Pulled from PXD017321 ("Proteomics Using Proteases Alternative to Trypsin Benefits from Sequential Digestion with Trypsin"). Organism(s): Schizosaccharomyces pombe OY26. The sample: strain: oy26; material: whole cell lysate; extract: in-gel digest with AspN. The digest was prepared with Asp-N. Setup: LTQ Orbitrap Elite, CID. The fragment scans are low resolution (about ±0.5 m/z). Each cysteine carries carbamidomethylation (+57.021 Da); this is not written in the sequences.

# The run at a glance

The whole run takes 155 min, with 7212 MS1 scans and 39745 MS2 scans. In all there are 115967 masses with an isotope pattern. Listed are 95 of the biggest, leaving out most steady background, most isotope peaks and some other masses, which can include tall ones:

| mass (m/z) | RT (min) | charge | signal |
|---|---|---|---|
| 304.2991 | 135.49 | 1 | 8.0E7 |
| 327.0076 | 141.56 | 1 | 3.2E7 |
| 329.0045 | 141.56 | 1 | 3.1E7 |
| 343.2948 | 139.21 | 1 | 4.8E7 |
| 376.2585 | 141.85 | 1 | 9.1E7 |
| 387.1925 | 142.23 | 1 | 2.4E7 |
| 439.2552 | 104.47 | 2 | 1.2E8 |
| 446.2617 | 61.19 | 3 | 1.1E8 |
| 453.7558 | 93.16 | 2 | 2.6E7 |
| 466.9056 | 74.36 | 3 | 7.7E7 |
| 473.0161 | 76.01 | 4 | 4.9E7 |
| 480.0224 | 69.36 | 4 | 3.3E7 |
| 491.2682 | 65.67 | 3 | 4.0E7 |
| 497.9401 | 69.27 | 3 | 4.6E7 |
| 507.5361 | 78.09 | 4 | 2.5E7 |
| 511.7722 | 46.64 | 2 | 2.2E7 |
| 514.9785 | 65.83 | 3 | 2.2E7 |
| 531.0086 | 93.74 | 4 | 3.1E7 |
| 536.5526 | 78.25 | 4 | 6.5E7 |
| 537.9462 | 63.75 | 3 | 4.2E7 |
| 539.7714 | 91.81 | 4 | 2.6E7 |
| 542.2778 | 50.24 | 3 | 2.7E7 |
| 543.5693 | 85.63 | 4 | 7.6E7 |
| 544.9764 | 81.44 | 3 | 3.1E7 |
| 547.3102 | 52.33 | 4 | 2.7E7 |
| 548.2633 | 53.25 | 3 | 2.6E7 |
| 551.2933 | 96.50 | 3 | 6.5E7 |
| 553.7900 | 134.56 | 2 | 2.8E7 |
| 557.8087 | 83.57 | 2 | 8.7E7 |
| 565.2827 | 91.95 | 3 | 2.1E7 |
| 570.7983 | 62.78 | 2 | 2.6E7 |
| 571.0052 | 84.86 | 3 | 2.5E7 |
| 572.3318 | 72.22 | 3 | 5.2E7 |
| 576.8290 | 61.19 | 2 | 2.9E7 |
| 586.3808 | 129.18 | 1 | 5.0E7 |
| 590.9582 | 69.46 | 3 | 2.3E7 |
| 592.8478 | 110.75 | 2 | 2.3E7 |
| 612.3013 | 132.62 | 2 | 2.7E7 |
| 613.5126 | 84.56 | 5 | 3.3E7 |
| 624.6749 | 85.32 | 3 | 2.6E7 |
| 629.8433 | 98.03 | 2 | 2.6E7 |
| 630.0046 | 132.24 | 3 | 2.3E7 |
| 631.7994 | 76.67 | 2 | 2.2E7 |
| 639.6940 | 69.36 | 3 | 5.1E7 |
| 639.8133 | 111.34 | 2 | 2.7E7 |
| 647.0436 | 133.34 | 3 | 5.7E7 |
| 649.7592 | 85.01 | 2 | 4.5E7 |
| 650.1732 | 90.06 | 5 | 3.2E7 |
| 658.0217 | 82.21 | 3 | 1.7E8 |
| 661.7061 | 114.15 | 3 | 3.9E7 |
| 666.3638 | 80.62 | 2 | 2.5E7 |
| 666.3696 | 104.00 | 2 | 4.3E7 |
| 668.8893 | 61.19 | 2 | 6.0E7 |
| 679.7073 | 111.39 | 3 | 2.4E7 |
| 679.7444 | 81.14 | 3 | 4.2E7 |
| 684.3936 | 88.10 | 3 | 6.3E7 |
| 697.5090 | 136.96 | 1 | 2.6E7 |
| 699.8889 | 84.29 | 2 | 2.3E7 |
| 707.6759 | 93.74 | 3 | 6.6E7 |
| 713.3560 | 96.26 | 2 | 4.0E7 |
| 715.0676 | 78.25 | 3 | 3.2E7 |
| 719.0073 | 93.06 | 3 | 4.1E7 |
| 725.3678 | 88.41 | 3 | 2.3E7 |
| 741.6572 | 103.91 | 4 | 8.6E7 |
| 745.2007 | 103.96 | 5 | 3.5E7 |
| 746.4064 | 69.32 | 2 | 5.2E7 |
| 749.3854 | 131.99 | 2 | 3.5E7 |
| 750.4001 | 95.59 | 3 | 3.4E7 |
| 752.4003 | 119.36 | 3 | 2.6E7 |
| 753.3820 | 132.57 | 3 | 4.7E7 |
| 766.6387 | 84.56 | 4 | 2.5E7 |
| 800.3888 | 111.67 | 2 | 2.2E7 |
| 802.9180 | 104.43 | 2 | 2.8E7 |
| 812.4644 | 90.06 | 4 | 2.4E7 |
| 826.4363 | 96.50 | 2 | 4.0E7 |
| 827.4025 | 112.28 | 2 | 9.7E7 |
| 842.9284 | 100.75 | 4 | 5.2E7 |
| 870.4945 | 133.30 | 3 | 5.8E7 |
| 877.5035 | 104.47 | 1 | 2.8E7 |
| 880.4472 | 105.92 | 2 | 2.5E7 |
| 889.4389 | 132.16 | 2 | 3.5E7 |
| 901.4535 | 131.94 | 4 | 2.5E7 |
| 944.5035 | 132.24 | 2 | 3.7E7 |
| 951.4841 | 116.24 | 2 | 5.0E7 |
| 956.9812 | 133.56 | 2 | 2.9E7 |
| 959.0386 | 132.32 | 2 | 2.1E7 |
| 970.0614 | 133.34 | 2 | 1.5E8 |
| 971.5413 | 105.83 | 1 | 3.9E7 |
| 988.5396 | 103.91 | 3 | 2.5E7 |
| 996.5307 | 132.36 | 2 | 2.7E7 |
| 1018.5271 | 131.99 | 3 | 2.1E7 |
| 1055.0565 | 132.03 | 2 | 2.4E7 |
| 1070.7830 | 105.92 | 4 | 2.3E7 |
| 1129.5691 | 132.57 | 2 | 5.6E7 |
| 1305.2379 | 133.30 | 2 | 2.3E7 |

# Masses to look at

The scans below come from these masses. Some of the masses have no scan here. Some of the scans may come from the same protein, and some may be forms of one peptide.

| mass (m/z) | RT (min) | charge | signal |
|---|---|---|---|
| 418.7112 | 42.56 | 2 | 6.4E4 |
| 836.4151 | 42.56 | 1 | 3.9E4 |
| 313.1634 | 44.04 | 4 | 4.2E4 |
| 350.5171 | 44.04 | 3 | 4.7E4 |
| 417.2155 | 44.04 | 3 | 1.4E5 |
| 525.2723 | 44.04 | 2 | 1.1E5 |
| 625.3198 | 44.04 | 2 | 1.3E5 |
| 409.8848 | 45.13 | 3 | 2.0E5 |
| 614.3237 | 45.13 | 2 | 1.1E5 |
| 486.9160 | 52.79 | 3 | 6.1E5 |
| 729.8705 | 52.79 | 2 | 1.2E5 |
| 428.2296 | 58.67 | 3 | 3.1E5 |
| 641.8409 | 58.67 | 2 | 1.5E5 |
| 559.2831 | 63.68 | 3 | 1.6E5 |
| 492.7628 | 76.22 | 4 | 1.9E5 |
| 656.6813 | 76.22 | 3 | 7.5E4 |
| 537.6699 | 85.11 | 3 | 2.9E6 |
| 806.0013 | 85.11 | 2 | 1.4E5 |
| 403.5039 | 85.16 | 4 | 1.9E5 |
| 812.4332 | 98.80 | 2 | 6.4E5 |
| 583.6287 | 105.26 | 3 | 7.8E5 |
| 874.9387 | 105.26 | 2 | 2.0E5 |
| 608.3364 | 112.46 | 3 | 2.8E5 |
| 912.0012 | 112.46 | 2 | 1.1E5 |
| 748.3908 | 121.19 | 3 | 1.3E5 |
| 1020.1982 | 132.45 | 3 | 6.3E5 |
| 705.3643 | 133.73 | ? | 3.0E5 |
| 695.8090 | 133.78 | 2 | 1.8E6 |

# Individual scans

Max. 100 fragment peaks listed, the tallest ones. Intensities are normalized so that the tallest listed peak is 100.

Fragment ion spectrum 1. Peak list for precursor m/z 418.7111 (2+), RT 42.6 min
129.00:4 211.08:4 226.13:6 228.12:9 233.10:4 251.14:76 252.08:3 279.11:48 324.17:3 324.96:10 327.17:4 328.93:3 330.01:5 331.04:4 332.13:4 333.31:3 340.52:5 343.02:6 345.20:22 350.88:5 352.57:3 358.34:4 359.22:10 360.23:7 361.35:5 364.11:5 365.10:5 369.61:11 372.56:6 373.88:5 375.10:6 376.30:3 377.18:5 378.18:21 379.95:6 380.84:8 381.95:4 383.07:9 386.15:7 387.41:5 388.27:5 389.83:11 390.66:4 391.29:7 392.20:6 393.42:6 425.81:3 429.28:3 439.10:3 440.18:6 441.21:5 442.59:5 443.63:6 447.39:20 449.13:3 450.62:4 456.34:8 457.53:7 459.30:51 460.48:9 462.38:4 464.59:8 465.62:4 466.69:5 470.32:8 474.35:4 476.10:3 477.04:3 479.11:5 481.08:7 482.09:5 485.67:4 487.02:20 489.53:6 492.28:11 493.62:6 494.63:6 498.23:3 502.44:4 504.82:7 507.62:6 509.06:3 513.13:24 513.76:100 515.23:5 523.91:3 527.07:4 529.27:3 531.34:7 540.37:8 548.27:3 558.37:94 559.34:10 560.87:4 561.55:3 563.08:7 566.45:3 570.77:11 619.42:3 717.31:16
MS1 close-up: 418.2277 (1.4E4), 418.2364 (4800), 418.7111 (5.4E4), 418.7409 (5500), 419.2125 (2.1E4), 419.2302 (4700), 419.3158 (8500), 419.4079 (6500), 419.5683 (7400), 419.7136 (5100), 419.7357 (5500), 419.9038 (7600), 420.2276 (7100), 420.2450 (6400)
Proposed peptides:
  DYVNPKT, probability 99%
Fragment annotation: {"345.20": "y3 +PKT", "459.30": "y4 +N", "558.37": "y5 +V", "279.11": "b2 +DY", "378.18": "b3 +V", "492.28": "b4 +N", "717.31": "b6 +PK", "359.22": "b6++", "327.17": "y3-H2O", "540.37": "y5-H2O", "251.14": "a2", "460.48": "y4 iso1", "559.34": "y5 iso1"}

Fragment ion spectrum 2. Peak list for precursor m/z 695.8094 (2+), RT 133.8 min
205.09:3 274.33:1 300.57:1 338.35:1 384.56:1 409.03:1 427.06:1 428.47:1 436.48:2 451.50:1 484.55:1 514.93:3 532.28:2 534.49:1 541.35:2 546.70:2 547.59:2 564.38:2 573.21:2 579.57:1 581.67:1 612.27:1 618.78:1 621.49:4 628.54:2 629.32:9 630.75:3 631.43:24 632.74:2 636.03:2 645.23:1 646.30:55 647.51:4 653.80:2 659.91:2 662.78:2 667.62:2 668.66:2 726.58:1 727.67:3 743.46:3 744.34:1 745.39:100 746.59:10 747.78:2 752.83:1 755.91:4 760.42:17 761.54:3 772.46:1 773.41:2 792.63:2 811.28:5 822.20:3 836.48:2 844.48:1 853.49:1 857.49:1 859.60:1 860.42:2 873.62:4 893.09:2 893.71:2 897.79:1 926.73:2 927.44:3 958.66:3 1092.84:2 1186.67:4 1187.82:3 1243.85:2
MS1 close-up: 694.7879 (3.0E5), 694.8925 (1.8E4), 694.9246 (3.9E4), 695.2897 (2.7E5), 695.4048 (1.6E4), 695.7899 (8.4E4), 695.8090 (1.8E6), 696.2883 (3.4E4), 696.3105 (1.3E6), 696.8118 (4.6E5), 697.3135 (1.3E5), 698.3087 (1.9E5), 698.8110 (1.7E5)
Proposed peptides:
  DMWNVNPTDLW, probability 99%
Fragment annotation: {"205.09": "y1 +W", "631.43": "y5", "745.39": "y6 +N", "646.30": "b5", "760.42": "b6 +N", "1186.67": "b10", "629.32": "b5-NH3", "743.46": "b6-NH3", "744.34": "b6-NH3 iso1", "746.59": "y6 iso1", "761.54": "b6 iso1", "1187.82": "b10 iso1"}

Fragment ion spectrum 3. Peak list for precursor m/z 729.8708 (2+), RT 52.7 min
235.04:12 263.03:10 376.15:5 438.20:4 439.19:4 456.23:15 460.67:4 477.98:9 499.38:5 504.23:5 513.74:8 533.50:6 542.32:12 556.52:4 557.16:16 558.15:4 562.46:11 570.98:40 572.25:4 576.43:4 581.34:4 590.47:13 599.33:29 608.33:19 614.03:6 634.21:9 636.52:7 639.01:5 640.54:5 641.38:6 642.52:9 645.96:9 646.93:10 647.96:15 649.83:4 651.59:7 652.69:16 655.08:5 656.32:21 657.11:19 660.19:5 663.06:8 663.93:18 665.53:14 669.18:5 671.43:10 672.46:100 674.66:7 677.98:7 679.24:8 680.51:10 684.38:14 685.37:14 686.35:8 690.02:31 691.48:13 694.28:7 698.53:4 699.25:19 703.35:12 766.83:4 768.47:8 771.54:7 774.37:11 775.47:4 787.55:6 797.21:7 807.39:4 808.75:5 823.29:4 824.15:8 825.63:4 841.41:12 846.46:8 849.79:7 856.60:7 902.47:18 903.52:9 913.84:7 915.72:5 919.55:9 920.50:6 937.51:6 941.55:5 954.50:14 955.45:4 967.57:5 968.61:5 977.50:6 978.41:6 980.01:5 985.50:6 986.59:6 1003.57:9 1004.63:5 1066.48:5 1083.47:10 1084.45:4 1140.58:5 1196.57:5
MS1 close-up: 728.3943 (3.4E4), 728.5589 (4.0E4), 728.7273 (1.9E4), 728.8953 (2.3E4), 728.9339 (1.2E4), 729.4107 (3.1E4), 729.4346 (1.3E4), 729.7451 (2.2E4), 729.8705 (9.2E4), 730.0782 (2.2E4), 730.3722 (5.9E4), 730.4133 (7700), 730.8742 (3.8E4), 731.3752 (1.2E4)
Proposed peptides:
  DFLELRKTHGNE, probability 99%
Fragment annotation: {"456.23": "y4", "557.16": "y5 +T", "841.41": "y7 +RK", "954.50": "y8 +L", "477.98": "y8++", "1083.47": "y9 +E", "542.32": "y9++", "1196.57": "y10 +L", "672.46": "y11++ +F", "263.03": "b2 +DF", "376.15": "b3 +L", "774.37": "b6 +ELR", "902.47": "b7 +K", "1003.57": "b8 +T", "1140.58": "b9 +H", "570.98": "b9++", "656.32": "b11++ +GN", "438.20": "y4-H2O", "937.51": "y8-NH3", "1066.48": "y9-NH3", "985.50": "b8-H2O", "235.04": "a2", "558.15": "y5 iso1", "775.47": "b6 iso1", "903.52": "b7 iso1", "955.45": "y8 iso1", "1004.63": "b8 iso1", "1084.45": "y9 iso1"}

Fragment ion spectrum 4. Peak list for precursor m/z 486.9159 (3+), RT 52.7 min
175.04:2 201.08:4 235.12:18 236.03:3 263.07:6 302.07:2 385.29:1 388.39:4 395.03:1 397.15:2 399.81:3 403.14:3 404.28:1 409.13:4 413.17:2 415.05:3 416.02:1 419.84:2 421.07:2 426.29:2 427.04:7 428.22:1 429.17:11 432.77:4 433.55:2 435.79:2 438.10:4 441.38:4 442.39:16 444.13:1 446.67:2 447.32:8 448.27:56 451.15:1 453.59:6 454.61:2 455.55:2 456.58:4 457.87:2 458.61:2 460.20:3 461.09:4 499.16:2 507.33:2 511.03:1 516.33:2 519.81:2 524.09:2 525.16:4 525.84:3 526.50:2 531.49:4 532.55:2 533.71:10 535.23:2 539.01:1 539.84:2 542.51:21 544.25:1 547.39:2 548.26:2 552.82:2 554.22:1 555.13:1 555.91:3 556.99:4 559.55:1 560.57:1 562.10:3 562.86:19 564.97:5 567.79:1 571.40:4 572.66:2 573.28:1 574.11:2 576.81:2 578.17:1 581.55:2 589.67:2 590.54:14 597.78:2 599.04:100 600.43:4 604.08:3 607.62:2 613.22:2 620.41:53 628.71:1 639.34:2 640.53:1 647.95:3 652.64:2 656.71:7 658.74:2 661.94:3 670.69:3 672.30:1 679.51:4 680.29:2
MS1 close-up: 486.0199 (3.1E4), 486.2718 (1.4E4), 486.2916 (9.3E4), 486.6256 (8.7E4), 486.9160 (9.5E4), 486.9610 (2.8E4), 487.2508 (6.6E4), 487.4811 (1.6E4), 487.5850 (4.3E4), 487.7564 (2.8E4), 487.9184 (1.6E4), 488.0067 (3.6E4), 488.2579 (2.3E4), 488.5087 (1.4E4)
Proposed peptides:
  DFLELRKTHGNE, probability 98%
Fragment annotation: {"542.51": "y9++", "599.04": "y10++ +L", "263.07": "b2 +DF", "235.12": "a2", "533.71": "y9-NH3++ or y9-H2O++", "590.54": "b10-H2O++ or y10-NH3++"}

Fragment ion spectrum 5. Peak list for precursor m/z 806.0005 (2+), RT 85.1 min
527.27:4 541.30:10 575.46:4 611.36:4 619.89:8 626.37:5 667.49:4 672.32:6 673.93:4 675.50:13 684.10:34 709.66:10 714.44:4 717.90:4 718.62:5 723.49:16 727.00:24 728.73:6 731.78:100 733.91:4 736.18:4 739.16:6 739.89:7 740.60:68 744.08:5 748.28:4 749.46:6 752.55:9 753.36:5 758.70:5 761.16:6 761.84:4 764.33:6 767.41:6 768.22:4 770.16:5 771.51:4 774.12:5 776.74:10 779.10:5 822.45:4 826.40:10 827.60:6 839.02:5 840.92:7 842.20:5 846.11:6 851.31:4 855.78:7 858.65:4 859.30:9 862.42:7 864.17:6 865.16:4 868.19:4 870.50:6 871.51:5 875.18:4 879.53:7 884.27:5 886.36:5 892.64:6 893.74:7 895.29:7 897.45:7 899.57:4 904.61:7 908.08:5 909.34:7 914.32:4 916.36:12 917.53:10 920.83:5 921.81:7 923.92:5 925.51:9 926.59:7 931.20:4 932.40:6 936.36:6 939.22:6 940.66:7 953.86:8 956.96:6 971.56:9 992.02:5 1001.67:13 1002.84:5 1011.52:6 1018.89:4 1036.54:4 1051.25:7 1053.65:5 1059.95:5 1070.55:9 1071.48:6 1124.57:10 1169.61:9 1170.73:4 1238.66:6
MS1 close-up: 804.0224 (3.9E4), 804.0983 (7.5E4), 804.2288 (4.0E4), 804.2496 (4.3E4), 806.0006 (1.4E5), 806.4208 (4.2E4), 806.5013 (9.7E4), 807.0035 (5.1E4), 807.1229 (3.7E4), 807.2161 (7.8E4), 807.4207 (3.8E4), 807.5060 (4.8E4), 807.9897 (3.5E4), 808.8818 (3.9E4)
Proposed peptides:
  DVVKVVTRNLNKII, probability 99%
Fragment annotation: {"714.44": "y6", "870.50": "y7 +R", "971.56": "y8 +T", "1070.55": "y9 +V", "1169.61": "y10 +V", "541.30": "b5", "897.45": "b8 +VTR", "1011.52": "b9 +N", "1124.57": "b10 +L", "1238.66": "b11 +N", "619.89": "b11++", "684.10": "b12++ +K", "740.60": "b13++ +I", "879.53": "b8-H2O", "1071.48": "y9 iso1", "1170.73": "y10 iso1"}

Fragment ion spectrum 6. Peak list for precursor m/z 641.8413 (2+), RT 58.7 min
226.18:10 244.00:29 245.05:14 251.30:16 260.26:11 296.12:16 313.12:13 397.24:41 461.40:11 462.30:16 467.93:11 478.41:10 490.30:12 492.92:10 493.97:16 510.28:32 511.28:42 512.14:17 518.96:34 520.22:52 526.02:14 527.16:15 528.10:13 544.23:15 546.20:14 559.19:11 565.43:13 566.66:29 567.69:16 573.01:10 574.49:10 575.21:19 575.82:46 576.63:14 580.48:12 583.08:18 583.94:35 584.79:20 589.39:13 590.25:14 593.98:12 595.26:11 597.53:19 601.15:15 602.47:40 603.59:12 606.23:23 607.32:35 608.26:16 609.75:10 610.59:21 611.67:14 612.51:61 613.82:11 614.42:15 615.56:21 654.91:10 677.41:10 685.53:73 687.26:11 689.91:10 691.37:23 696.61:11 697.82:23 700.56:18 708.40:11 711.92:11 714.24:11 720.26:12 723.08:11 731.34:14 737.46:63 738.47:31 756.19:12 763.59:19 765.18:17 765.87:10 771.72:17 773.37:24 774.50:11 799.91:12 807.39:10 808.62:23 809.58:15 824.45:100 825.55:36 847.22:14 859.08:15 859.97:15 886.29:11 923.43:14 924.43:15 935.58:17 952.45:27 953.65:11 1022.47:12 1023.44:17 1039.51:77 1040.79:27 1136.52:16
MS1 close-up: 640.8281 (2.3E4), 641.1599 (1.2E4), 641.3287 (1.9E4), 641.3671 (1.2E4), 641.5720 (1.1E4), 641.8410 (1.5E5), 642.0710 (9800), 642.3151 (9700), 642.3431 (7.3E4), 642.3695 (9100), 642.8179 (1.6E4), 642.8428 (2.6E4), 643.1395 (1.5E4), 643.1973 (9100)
Proposed peptides:
  DQSQSLNIHLK, probability 99%
Fragment annotation: {"260.26": "y2 +LK", "397.24": "y3 +H", "510.28": "y4 +I", "737.46": "y6 +LN", "824.45": "y7 +S", "952.45": "y8 +Q", "1039.51": "y9 +S", "520.22": "y9++", "244.00": "b2 +DQ", "546.20": "b5 +SQS", "773.37": "b7 +LN", "886.29": "b8 +I", "1023.44": "b9 +H", "1136.52": "b10 +L", "607.32": "y5-NH3", "807.39": "y7-NH3", "1022.47": "y9-NH3", "313.12": "b3-H2O or y5++", "608.26": "y5-NH3 iso1", "738.47": "y6 iso1", "774.50": "b7 iso1", "825.55": "y7 iso1", "953.65": "y8 iso1"}

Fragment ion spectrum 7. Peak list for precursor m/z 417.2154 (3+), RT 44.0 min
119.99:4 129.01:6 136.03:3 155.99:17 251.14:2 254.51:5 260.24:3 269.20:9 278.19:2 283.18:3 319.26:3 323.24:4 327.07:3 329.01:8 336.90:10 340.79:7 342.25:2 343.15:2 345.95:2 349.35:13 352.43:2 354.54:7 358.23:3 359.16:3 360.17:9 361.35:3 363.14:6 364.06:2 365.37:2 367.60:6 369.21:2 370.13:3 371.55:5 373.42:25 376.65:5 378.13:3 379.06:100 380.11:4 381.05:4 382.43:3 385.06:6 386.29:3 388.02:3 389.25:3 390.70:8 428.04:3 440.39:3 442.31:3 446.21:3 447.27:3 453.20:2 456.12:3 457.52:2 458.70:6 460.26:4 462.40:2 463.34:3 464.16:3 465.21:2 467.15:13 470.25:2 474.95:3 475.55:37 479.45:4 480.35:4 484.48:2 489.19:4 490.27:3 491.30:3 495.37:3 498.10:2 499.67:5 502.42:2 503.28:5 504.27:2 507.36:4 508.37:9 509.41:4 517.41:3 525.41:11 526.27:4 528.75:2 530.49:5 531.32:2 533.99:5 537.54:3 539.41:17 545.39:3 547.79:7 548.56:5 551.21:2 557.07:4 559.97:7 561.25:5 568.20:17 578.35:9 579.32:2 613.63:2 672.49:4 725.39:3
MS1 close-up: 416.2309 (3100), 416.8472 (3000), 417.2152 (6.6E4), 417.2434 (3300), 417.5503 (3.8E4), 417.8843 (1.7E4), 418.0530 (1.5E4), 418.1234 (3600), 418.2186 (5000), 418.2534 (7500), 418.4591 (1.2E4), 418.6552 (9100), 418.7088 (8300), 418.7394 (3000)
Proposed peptides:
  DGKYNFQKLH, probability 99%
Fragment annotation: {"155.99": "y1 +H", "269.20": "y2 +L", "525.41": "y4 +QK", "672.49": "y5 +F", "336.90": "y5++", "475.55": "y7++ +YN", "568.20": "y9++ +GK", "379.06": "y9+++", "578.35": "b5", "725.39": "b6 +F", "508.37": "y4-NH3", "509.41": "y4-NH3 iso1", "526.27": "y4 iso1", "579.32": "b5 iso1"}

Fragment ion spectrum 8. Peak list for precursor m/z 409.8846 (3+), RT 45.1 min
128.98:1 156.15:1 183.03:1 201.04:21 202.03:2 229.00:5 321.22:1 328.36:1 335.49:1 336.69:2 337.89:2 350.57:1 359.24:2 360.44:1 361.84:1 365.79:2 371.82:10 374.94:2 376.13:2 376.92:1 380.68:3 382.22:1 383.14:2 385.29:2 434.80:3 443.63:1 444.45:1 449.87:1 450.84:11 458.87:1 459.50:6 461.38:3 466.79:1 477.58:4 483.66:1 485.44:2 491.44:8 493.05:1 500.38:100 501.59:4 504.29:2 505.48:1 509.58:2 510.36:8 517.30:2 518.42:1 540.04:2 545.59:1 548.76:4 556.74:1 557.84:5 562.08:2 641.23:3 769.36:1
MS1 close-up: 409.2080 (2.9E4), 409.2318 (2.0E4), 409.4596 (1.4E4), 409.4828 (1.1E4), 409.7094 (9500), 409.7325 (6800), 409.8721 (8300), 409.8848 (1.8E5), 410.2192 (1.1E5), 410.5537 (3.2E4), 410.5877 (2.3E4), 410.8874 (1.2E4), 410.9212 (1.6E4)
Proposed peptides:
  DIVMKHKDEL, probability 99%
Fragment annotation: {"376.13": "y3 +DEL", "641.23": "y5 +HK", "385.29": "y6++ +K", "450.84": "y7++ +M", "500.38": "y8++ +V", "371.82": "y9+++ +I", "229.00": "b2 +DI", "548.76": "b9++", "201.04": "a2"}

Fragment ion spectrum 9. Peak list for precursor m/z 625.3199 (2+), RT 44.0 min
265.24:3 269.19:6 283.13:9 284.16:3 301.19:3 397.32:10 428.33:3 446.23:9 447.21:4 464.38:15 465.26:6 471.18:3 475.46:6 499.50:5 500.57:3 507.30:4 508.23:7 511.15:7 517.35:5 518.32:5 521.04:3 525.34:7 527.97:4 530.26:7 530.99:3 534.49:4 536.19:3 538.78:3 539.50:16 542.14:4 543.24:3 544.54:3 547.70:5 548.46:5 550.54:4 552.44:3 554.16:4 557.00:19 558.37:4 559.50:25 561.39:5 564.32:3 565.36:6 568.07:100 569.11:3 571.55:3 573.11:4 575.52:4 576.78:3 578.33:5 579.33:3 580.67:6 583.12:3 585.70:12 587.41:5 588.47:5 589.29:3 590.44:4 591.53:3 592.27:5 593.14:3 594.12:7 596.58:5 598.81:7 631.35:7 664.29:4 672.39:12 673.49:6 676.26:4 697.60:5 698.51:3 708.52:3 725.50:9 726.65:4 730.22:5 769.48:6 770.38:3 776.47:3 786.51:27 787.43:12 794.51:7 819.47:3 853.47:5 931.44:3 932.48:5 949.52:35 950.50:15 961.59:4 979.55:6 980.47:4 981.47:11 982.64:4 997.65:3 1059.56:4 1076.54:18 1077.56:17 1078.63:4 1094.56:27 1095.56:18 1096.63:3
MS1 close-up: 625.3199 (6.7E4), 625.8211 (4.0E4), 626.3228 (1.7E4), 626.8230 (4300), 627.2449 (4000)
The same neutral mass as scan 7, in a different charge state and at about the same time. Recurring here: that scan's b5, b6, y2, y4, y5 and y9++.
Proposed peptides:
  DGKYNFQKLH, probability 99%
Fragment annotation: {"269.19": "y2 +LH", "397.32": "y3 +K", "525.34": "y4 +Q", "672.39": "y5 +F", "786.51": "y6 +N", "949.52": "y7 +Y", "539.50": "y8++ +K", "568.07": "y9++ +G", "301.19": "b3 +DGK", "464.38": "b4 +Y", "578.33": "b5 +N", "725.50": "b6 +F", "853.47": "b7 +Q", "981.47": "b8 +K", "1094.56": "b9 +L", "507.30": "y4-H2O", "769.48": "y6-NH3", "932.48": "y7-NH3", "283.13": "b3-H2O", "446.23": "b4-H2O", "1076.54": "b9-H2O", "465.26": "b4 iso1", "673.49": "y5 iso1", "726.65": "b6 iso1", "770.38": "y6-NH3 iso1", "787.43": "y6 iso1", "950.50": "y7 iso1", "982.64": "b8 iso1", "1095.56": "b9 iso1"}

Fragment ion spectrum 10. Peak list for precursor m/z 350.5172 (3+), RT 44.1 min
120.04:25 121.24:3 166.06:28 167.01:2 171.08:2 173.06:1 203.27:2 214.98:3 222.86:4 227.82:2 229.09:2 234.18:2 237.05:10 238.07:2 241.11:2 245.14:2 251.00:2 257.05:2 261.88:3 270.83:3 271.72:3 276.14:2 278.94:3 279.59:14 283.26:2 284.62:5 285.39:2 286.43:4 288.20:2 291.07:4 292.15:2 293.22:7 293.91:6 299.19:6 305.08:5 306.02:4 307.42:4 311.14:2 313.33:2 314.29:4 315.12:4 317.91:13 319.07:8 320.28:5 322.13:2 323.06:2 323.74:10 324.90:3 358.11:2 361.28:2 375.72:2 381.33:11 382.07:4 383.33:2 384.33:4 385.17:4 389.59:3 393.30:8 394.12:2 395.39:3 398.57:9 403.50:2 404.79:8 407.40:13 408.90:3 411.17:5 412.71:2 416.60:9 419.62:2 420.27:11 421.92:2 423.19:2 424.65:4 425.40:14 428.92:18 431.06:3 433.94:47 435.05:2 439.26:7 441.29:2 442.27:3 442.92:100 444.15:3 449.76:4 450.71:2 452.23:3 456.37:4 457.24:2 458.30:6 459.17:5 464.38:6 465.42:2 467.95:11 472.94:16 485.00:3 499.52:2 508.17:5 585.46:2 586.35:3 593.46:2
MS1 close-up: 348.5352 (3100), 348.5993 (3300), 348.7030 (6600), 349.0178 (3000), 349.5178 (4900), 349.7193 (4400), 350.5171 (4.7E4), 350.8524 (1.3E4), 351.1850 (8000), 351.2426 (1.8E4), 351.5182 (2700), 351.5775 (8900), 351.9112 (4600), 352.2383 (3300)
Proposed peptides:
  DGRQEKVAF, probability 98%
Fragment annotation: {"166.06": "y1 +F", "237.05": "y2 +A", "467.95": "y8++", "407.40": "b7++", "442.92": "b8++ +A", "433.94": "b8-H2O++", "120.04": "immonium F"}

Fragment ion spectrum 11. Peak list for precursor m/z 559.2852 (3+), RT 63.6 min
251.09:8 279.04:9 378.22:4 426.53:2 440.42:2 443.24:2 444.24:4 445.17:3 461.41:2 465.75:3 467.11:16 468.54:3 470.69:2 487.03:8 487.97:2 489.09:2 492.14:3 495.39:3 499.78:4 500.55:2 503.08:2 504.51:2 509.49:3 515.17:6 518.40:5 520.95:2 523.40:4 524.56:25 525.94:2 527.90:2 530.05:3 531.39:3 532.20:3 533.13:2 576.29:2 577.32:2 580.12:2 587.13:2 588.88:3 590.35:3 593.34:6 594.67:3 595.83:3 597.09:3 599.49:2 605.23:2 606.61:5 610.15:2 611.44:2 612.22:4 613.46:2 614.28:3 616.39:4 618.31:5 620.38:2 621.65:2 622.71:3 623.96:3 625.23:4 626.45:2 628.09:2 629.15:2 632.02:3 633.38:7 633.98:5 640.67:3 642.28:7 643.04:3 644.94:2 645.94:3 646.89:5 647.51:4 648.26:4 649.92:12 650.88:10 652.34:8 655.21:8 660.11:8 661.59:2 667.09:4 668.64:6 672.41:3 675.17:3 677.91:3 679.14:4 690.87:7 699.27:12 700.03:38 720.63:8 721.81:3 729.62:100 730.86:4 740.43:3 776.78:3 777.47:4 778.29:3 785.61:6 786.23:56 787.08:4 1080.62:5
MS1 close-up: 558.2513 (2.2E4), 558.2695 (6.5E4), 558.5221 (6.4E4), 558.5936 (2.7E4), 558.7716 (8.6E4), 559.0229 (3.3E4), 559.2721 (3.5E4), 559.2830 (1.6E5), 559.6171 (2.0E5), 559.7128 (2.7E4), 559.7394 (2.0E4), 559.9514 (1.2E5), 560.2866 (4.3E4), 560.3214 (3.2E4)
Relative to scan 1, this peptide measures about 839.43 Da heavier. The peaks in common include scan 1's b2, b3 and b4.
Proposed peptides:
  DYVNPKTDKPAPMIS, probability 98%
Fragment annotation: {"649.92": "y12++", "279.04": "b2 +DY", "378.22": "b3 +V", "492.14": "b4 +N", "467.11": "b8++", "729.62": "b13++", "786.23": "b14++ +I", "524.56": "b14+++", "251.09": "a2", "699.27": "b6-H2O or y13++"}

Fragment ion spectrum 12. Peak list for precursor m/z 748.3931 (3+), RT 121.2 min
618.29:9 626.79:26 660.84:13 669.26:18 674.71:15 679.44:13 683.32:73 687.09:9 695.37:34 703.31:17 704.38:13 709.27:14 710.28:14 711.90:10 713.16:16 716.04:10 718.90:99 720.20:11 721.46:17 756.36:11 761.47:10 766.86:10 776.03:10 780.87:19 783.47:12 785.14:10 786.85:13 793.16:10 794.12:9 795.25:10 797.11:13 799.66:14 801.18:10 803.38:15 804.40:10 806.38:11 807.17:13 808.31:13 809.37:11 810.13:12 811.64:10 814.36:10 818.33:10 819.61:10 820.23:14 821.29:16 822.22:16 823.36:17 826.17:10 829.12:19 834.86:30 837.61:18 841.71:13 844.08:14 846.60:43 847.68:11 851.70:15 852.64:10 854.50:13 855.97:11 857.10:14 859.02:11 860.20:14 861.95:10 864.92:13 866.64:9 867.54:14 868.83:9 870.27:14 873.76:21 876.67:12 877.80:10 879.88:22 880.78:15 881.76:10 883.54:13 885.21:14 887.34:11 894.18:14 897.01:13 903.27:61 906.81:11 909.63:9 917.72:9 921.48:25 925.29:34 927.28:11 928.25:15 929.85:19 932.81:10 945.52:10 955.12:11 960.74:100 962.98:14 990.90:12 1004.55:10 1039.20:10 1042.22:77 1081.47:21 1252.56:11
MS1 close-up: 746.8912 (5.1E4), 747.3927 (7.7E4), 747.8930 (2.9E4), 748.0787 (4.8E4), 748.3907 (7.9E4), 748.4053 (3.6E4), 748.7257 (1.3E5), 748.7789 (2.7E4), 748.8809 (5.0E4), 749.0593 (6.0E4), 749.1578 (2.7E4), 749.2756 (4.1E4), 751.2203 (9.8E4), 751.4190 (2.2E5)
Proposed peptides:
  DLYKTVWEISQKTVIDYAA, probability 99%
Fragment annotation: {"797.11": "b13++", "846.60": "b14++ +V", "903.27": "b15++ +I", "960.74": "b16++ +D", "1042.22": "b17++ +Y", "695.37": "b17+++", "718.90": "b18+++ +A", "618.29": "b10++ or y16+++"}

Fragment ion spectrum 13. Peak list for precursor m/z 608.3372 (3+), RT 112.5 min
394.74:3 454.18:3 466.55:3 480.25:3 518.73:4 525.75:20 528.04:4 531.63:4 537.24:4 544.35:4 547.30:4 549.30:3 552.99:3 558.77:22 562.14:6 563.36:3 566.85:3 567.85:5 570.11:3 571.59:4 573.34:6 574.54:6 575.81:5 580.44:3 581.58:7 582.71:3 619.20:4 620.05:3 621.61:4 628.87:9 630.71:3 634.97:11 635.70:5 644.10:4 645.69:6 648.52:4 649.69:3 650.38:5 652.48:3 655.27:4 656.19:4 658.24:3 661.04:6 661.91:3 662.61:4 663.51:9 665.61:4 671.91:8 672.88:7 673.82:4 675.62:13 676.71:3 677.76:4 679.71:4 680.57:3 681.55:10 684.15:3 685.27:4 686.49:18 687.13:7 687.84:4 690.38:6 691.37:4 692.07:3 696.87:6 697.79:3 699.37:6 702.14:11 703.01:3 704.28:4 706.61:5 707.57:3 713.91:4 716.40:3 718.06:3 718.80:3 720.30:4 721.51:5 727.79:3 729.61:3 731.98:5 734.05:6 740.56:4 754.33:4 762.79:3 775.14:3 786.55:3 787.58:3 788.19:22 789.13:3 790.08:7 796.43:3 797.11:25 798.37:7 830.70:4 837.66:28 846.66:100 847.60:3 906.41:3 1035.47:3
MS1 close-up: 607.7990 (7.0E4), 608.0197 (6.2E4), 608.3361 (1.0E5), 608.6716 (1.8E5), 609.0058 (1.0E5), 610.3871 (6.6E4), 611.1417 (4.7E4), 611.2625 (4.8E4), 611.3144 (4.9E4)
Proposed peptides:
  DLYKTVWEISQKTVI, probability 99%
Fragment annotation: {"675.62": "y6", "720.30": "b6", "906.41": "b7 +W", "1035.47": "b8 +E", "797.11": "b13++", "846.66": "b14++ +V", "837.66": "b14-H2O++", "788.19": "b13-H2O++ or y7", "676.71": "y6 iso1"}

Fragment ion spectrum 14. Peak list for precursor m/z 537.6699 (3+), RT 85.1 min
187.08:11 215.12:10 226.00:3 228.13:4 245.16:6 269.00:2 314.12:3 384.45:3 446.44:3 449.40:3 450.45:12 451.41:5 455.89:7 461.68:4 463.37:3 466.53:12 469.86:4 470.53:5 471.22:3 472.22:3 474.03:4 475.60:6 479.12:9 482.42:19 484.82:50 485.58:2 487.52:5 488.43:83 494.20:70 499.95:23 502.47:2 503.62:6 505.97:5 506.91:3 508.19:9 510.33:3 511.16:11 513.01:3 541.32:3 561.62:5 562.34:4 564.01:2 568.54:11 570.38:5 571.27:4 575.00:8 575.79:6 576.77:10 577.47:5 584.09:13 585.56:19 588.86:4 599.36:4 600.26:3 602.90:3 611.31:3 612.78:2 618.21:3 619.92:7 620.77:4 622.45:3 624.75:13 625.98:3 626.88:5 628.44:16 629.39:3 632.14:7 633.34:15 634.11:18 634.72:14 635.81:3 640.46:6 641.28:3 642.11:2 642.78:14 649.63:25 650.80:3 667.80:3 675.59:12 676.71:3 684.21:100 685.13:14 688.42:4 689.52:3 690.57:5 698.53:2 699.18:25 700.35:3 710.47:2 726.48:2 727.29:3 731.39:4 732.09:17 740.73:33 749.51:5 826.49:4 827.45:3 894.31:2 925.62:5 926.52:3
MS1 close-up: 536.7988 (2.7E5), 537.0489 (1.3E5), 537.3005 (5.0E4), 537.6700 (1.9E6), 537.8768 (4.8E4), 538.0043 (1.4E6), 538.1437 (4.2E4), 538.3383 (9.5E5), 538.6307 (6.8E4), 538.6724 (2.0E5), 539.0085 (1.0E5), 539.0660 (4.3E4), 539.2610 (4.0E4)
The same neutral mass as scan 5, at another charge and at about the same time. Recurring here: that scan's b5, b12++ and b13++.
Proposed peptides:
  DVVKVVTRNLNKII, probability 99%
Fragment annotation: {"245.16": "y2 +II", "585.56": "y10++", "649.63": "y11++ +K", "699.18": "y12++ +V", "466.53": "y12+++", "215.12": "b2 +DV", "314.12": "b3 +V", "541.32": "b5 +KV", "684.21": "b12++", "740.73": "b13++ +I", "494.20": "b13+++", "187.08": "a2 or y3++"}

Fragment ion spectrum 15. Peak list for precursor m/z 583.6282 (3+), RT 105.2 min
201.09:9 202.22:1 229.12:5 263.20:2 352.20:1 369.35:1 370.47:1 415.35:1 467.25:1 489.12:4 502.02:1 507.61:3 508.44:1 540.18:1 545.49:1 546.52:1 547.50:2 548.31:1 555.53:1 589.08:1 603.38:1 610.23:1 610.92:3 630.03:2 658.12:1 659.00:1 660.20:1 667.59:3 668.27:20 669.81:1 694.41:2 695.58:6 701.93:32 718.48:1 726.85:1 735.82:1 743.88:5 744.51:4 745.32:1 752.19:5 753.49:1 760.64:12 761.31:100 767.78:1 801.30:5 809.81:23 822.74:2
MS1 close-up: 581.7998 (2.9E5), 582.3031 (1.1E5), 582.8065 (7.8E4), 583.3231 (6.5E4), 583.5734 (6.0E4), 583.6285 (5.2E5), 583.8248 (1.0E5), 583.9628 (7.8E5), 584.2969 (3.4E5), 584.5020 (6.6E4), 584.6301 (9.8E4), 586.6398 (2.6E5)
Proposed peptides:
  DLWNEDMKNKLVML, probability 99%
Fragment annotation: {"489.12": "y8++", "610.92": "y10++ +ED", "668.27": "y11++ +N", "761.31": "y12++ +W", "229.12": "b2 +DL", "743.88": "b12++", "809.81": "b13++ +M", "201.09": "a2"}

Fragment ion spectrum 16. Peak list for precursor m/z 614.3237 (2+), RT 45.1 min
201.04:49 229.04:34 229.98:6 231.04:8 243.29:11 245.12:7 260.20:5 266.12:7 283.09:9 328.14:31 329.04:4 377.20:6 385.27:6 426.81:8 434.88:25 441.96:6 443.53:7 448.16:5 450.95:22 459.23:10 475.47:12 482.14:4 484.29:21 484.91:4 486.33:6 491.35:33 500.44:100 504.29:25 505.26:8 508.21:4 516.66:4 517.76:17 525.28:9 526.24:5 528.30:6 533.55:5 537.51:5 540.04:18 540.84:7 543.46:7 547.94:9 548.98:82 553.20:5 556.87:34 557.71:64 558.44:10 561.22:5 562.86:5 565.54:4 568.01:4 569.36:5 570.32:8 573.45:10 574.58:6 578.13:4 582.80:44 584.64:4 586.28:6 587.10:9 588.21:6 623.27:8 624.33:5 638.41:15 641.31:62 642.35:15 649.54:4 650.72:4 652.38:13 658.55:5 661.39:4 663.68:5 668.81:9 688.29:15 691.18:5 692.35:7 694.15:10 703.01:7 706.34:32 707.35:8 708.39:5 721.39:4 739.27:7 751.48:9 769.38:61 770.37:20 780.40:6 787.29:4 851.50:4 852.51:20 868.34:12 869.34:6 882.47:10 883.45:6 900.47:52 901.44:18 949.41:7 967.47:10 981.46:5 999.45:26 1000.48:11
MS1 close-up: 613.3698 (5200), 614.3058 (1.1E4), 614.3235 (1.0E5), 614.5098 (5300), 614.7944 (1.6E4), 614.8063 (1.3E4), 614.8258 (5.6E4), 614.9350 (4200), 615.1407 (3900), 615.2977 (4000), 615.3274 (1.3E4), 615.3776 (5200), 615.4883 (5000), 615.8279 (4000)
Same neutral mass as scan 8, in a different charge state and at about the same time. The peaks in common include that scan's b2, b9++, y5, y7++ and y8++.
Proposed peptides:
  DIVMKHKDEL, probability 99%
Fragment annotation: {"504.29": "y4", "641.31": "y5 +H", "769.38": "y6 +K", "900.47": "y7 +M", "450.95": "y7++", "999.45": "y8 +V", "500.44": "y8++", "556.87": "y9++ +I", "229.04": "b2 +DI", "328.14": "b3 +V", "459.23": "b4 +M", "852.51": "b7 +KHK", "426.81": "b7++", "967.47": "b8 +D", "484.29": "b8++", "548.98": "b9++ +E", "486.33": "y4-H2O", "623.27": "y5-H2O", "882.47": "y7-H2O", "981.46": "y8-H2O", "569.36": "b5-H2O", "570.32": "b5-NH3", "706.34": "b6-H2O", "949.41": "b8-H2O", "201.04": "a2", "505.26": "y4 iso1", "642.35": "y5 iso1", "770.37": "y6 iso1", "901.44": "y7 iso1", "1000.48": "y8 iso1"}

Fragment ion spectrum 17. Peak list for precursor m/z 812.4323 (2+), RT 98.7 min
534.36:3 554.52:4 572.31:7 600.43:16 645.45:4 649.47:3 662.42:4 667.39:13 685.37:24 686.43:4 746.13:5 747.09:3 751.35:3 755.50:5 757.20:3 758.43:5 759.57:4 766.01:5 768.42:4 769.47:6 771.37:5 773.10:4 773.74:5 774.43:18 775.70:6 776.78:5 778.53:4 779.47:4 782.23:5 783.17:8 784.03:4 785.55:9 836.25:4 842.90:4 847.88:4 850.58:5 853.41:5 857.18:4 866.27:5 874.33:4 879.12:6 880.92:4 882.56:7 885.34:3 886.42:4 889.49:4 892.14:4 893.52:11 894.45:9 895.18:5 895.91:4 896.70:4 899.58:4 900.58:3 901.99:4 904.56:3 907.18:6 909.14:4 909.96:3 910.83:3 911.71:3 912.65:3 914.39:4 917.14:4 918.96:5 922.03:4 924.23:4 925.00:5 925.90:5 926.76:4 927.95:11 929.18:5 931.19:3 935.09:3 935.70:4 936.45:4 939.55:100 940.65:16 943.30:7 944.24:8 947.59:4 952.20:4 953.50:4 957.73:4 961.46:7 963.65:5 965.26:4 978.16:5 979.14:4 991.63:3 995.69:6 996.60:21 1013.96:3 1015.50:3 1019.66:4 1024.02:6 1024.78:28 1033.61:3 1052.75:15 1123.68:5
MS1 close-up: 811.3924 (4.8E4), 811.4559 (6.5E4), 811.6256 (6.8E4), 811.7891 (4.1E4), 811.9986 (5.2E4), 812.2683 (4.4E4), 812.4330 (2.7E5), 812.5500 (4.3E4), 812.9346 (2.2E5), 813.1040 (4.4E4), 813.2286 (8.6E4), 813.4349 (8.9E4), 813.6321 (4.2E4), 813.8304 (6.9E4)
Proposed peptides:
  DGSIQAIPEIPQDLK, probability 90%
Fragment annotation: {"600.43": "y5", "939.55": "y8 +PEI", "1052.75": "y9 +I", "1123.68": "y10 +A", "572.31": "b6", "685.37": "b7 +I", "667.39": "b7-H2O", "893.52": "b9-H2O", "996.60": "a10", "686.43": "b7 iso1", "940.65": "y8 iso1"}

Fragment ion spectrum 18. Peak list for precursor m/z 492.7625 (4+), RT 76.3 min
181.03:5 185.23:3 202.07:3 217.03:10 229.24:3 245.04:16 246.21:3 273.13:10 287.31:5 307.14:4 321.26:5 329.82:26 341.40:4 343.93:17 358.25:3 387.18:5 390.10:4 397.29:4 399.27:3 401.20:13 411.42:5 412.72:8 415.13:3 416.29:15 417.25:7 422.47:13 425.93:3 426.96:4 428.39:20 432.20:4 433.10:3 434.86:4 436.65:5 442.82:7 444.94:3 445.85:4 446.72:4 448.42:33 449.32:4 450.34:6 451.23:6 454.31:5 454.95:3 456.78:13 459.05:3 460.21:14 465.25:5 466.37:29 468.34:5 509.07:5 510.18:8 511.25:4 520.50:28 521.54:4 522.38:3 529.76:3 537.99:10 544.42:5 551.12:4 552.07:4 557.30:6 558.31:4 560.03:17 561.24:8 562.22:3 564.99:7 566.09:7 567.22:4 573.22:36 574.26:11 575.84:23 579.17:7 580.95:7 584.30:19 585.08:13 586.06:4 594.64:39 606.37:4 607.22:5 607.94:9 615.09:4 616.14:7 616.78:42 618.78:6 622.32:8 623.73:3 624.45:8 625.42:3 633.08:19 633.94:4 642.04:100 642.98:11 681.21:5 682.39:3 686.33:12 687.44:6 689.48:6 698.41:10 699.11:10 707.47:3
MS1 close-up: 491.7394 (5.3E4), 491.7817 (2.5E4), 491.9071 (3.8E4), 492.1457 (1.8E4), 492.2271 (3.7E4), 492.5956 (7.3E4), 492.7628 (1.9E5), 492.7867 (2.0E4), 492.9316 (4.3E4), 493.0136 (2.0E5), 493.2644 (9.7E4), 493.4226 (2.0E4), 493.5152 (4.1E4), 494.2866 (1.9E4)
Proposed peptides:
  DRGPFIDQSQSLNIHLK, probability 99%
Fragment annotation: {"397.29": "y3 +HLK", "624.45": "y5 +NI", "412.72": "y7++ +SL", "520.50": "y9++ +SQ", "584.30": "y10++ +Q", "642.04": "y11++ +D", "428.39": "y11+++", "698.41": "y12++ +I", "686.33": "b6", "343.93": "b6++", "401.20": "b7++ +D", "616.78": "b11++", "573.22": "b5 or b10++", "625.42": "y5 iso1", "687.44": "b6 iso1"}

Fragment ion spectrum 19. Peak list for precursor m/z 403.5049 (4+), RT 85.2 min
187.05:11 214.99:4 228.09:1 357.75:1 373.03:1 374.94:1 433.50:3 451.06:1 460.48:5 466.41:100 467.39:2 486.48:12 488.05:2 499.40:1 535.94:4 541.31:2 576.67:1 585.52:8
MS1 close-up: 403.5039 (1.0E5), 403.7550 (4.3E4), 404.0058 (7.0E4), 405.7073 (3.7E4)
Same neutral mass as scan 14, at another charge and at about the same time. The peaks in common include scan 14's b2, y10++ and y12+++.
Proposed peptides:
  DVVKVVTRNLNKII, probability 99%
Fragment annotation: {"486.48": "y8++", "535.94": "y9++ +V", "585.52": "y10++ +V", "433.50": "y11+++ +K", "466.41": "y12+++ +V", "214.99": "b2 +DV", "187.05": "a2 or y3++"}

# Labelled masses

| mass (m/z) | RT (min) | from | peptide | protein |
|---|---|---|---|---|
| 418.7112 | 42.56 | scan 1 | DYVNPKT | cdc22 |
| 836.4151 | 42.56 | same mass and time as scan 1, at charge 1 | DYVNPKT | cdc22 |
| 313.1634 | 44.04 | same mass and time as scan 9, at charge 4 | DGKYNFQKLH | cdc22 |
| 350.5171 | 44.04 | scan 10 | DGRQEKVAF | cdc22 |
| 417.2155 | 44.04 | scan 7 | DGKYNFQKLH | cdc22 |
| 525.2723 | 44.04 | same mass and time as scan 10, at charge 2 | DGRQEKVAF | cdc22 |
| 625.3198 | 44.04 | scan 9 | DGKYNFQKLH | cdc22 |
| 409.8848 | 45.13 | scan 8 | DIVMKHKDEL | cdc22 |
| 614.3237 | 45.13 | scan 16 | DIVMKHKDEL | cdc22 |
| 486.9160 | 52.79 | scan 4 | DFLELRKTHGNE | cdc22 |
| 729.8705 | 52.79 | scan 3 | DFLELRKTHGNE | cdc22 |
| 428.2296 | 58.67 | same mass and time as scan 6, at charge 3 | DQSQSLNIHLK | cdc22 |
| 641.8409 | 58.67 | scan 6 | DQSQSLNIHLK | cdc22 |
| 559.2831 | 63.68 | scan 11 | DYVNPKTDKPAPMIS | cdc22 |
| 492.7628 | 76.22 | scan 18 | DRGPFIDQSQSLNIHLK | cdc22 |
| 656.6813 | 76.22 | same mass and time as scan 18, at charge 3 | DRGPFIDQSQSLNIHLK | cdc22 |
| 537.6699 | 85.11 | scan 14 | DVVKVVTRNLNKII | cdc22 |
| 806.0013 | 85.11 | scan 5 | DVVKVVTRNLNKII | cdc22 |
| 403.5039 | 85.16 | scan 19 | DVVKVVTRNLNKII | cdc22 |
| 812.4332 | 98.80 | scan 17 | DGSIQAIPEIPQDLK | cdc22 |
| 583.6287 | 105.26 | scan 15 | DLWNEDMKNKLVML | cdc22 |
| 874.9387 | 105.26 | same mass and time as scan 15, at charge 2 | DLWNEDMKNKLVML | cdc22 |
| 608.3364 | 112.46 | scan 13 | DLYKTVWEISQKTVI | cdc22 |
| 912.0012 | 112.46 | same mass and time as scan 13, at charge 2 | DLYKTVWEISQKTVI | cdc22 |
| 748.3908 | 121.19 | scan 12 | DLYKTVWEISQKTVIDYAA | cdc22 |
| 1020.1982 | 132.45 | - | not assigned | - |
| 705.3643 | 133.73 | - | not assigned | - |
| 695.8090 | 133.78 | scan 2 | DMWNVNPTDLW | cdc22 |

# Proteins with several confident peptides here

- Scans 1, 2, 3, 4, 5, 6, 7, 8, 9, 10, 11, 12, 13, 14, 15, 16, 17, 18 and 19: 14 peptides of Ribonucleoside-diphosphate reductase large chain (cdc22, P36602). These scans cover residues 7-15, 103-117, 122-131, 310-321, 457-480, 568-578 and 648-712 of its 811 residues.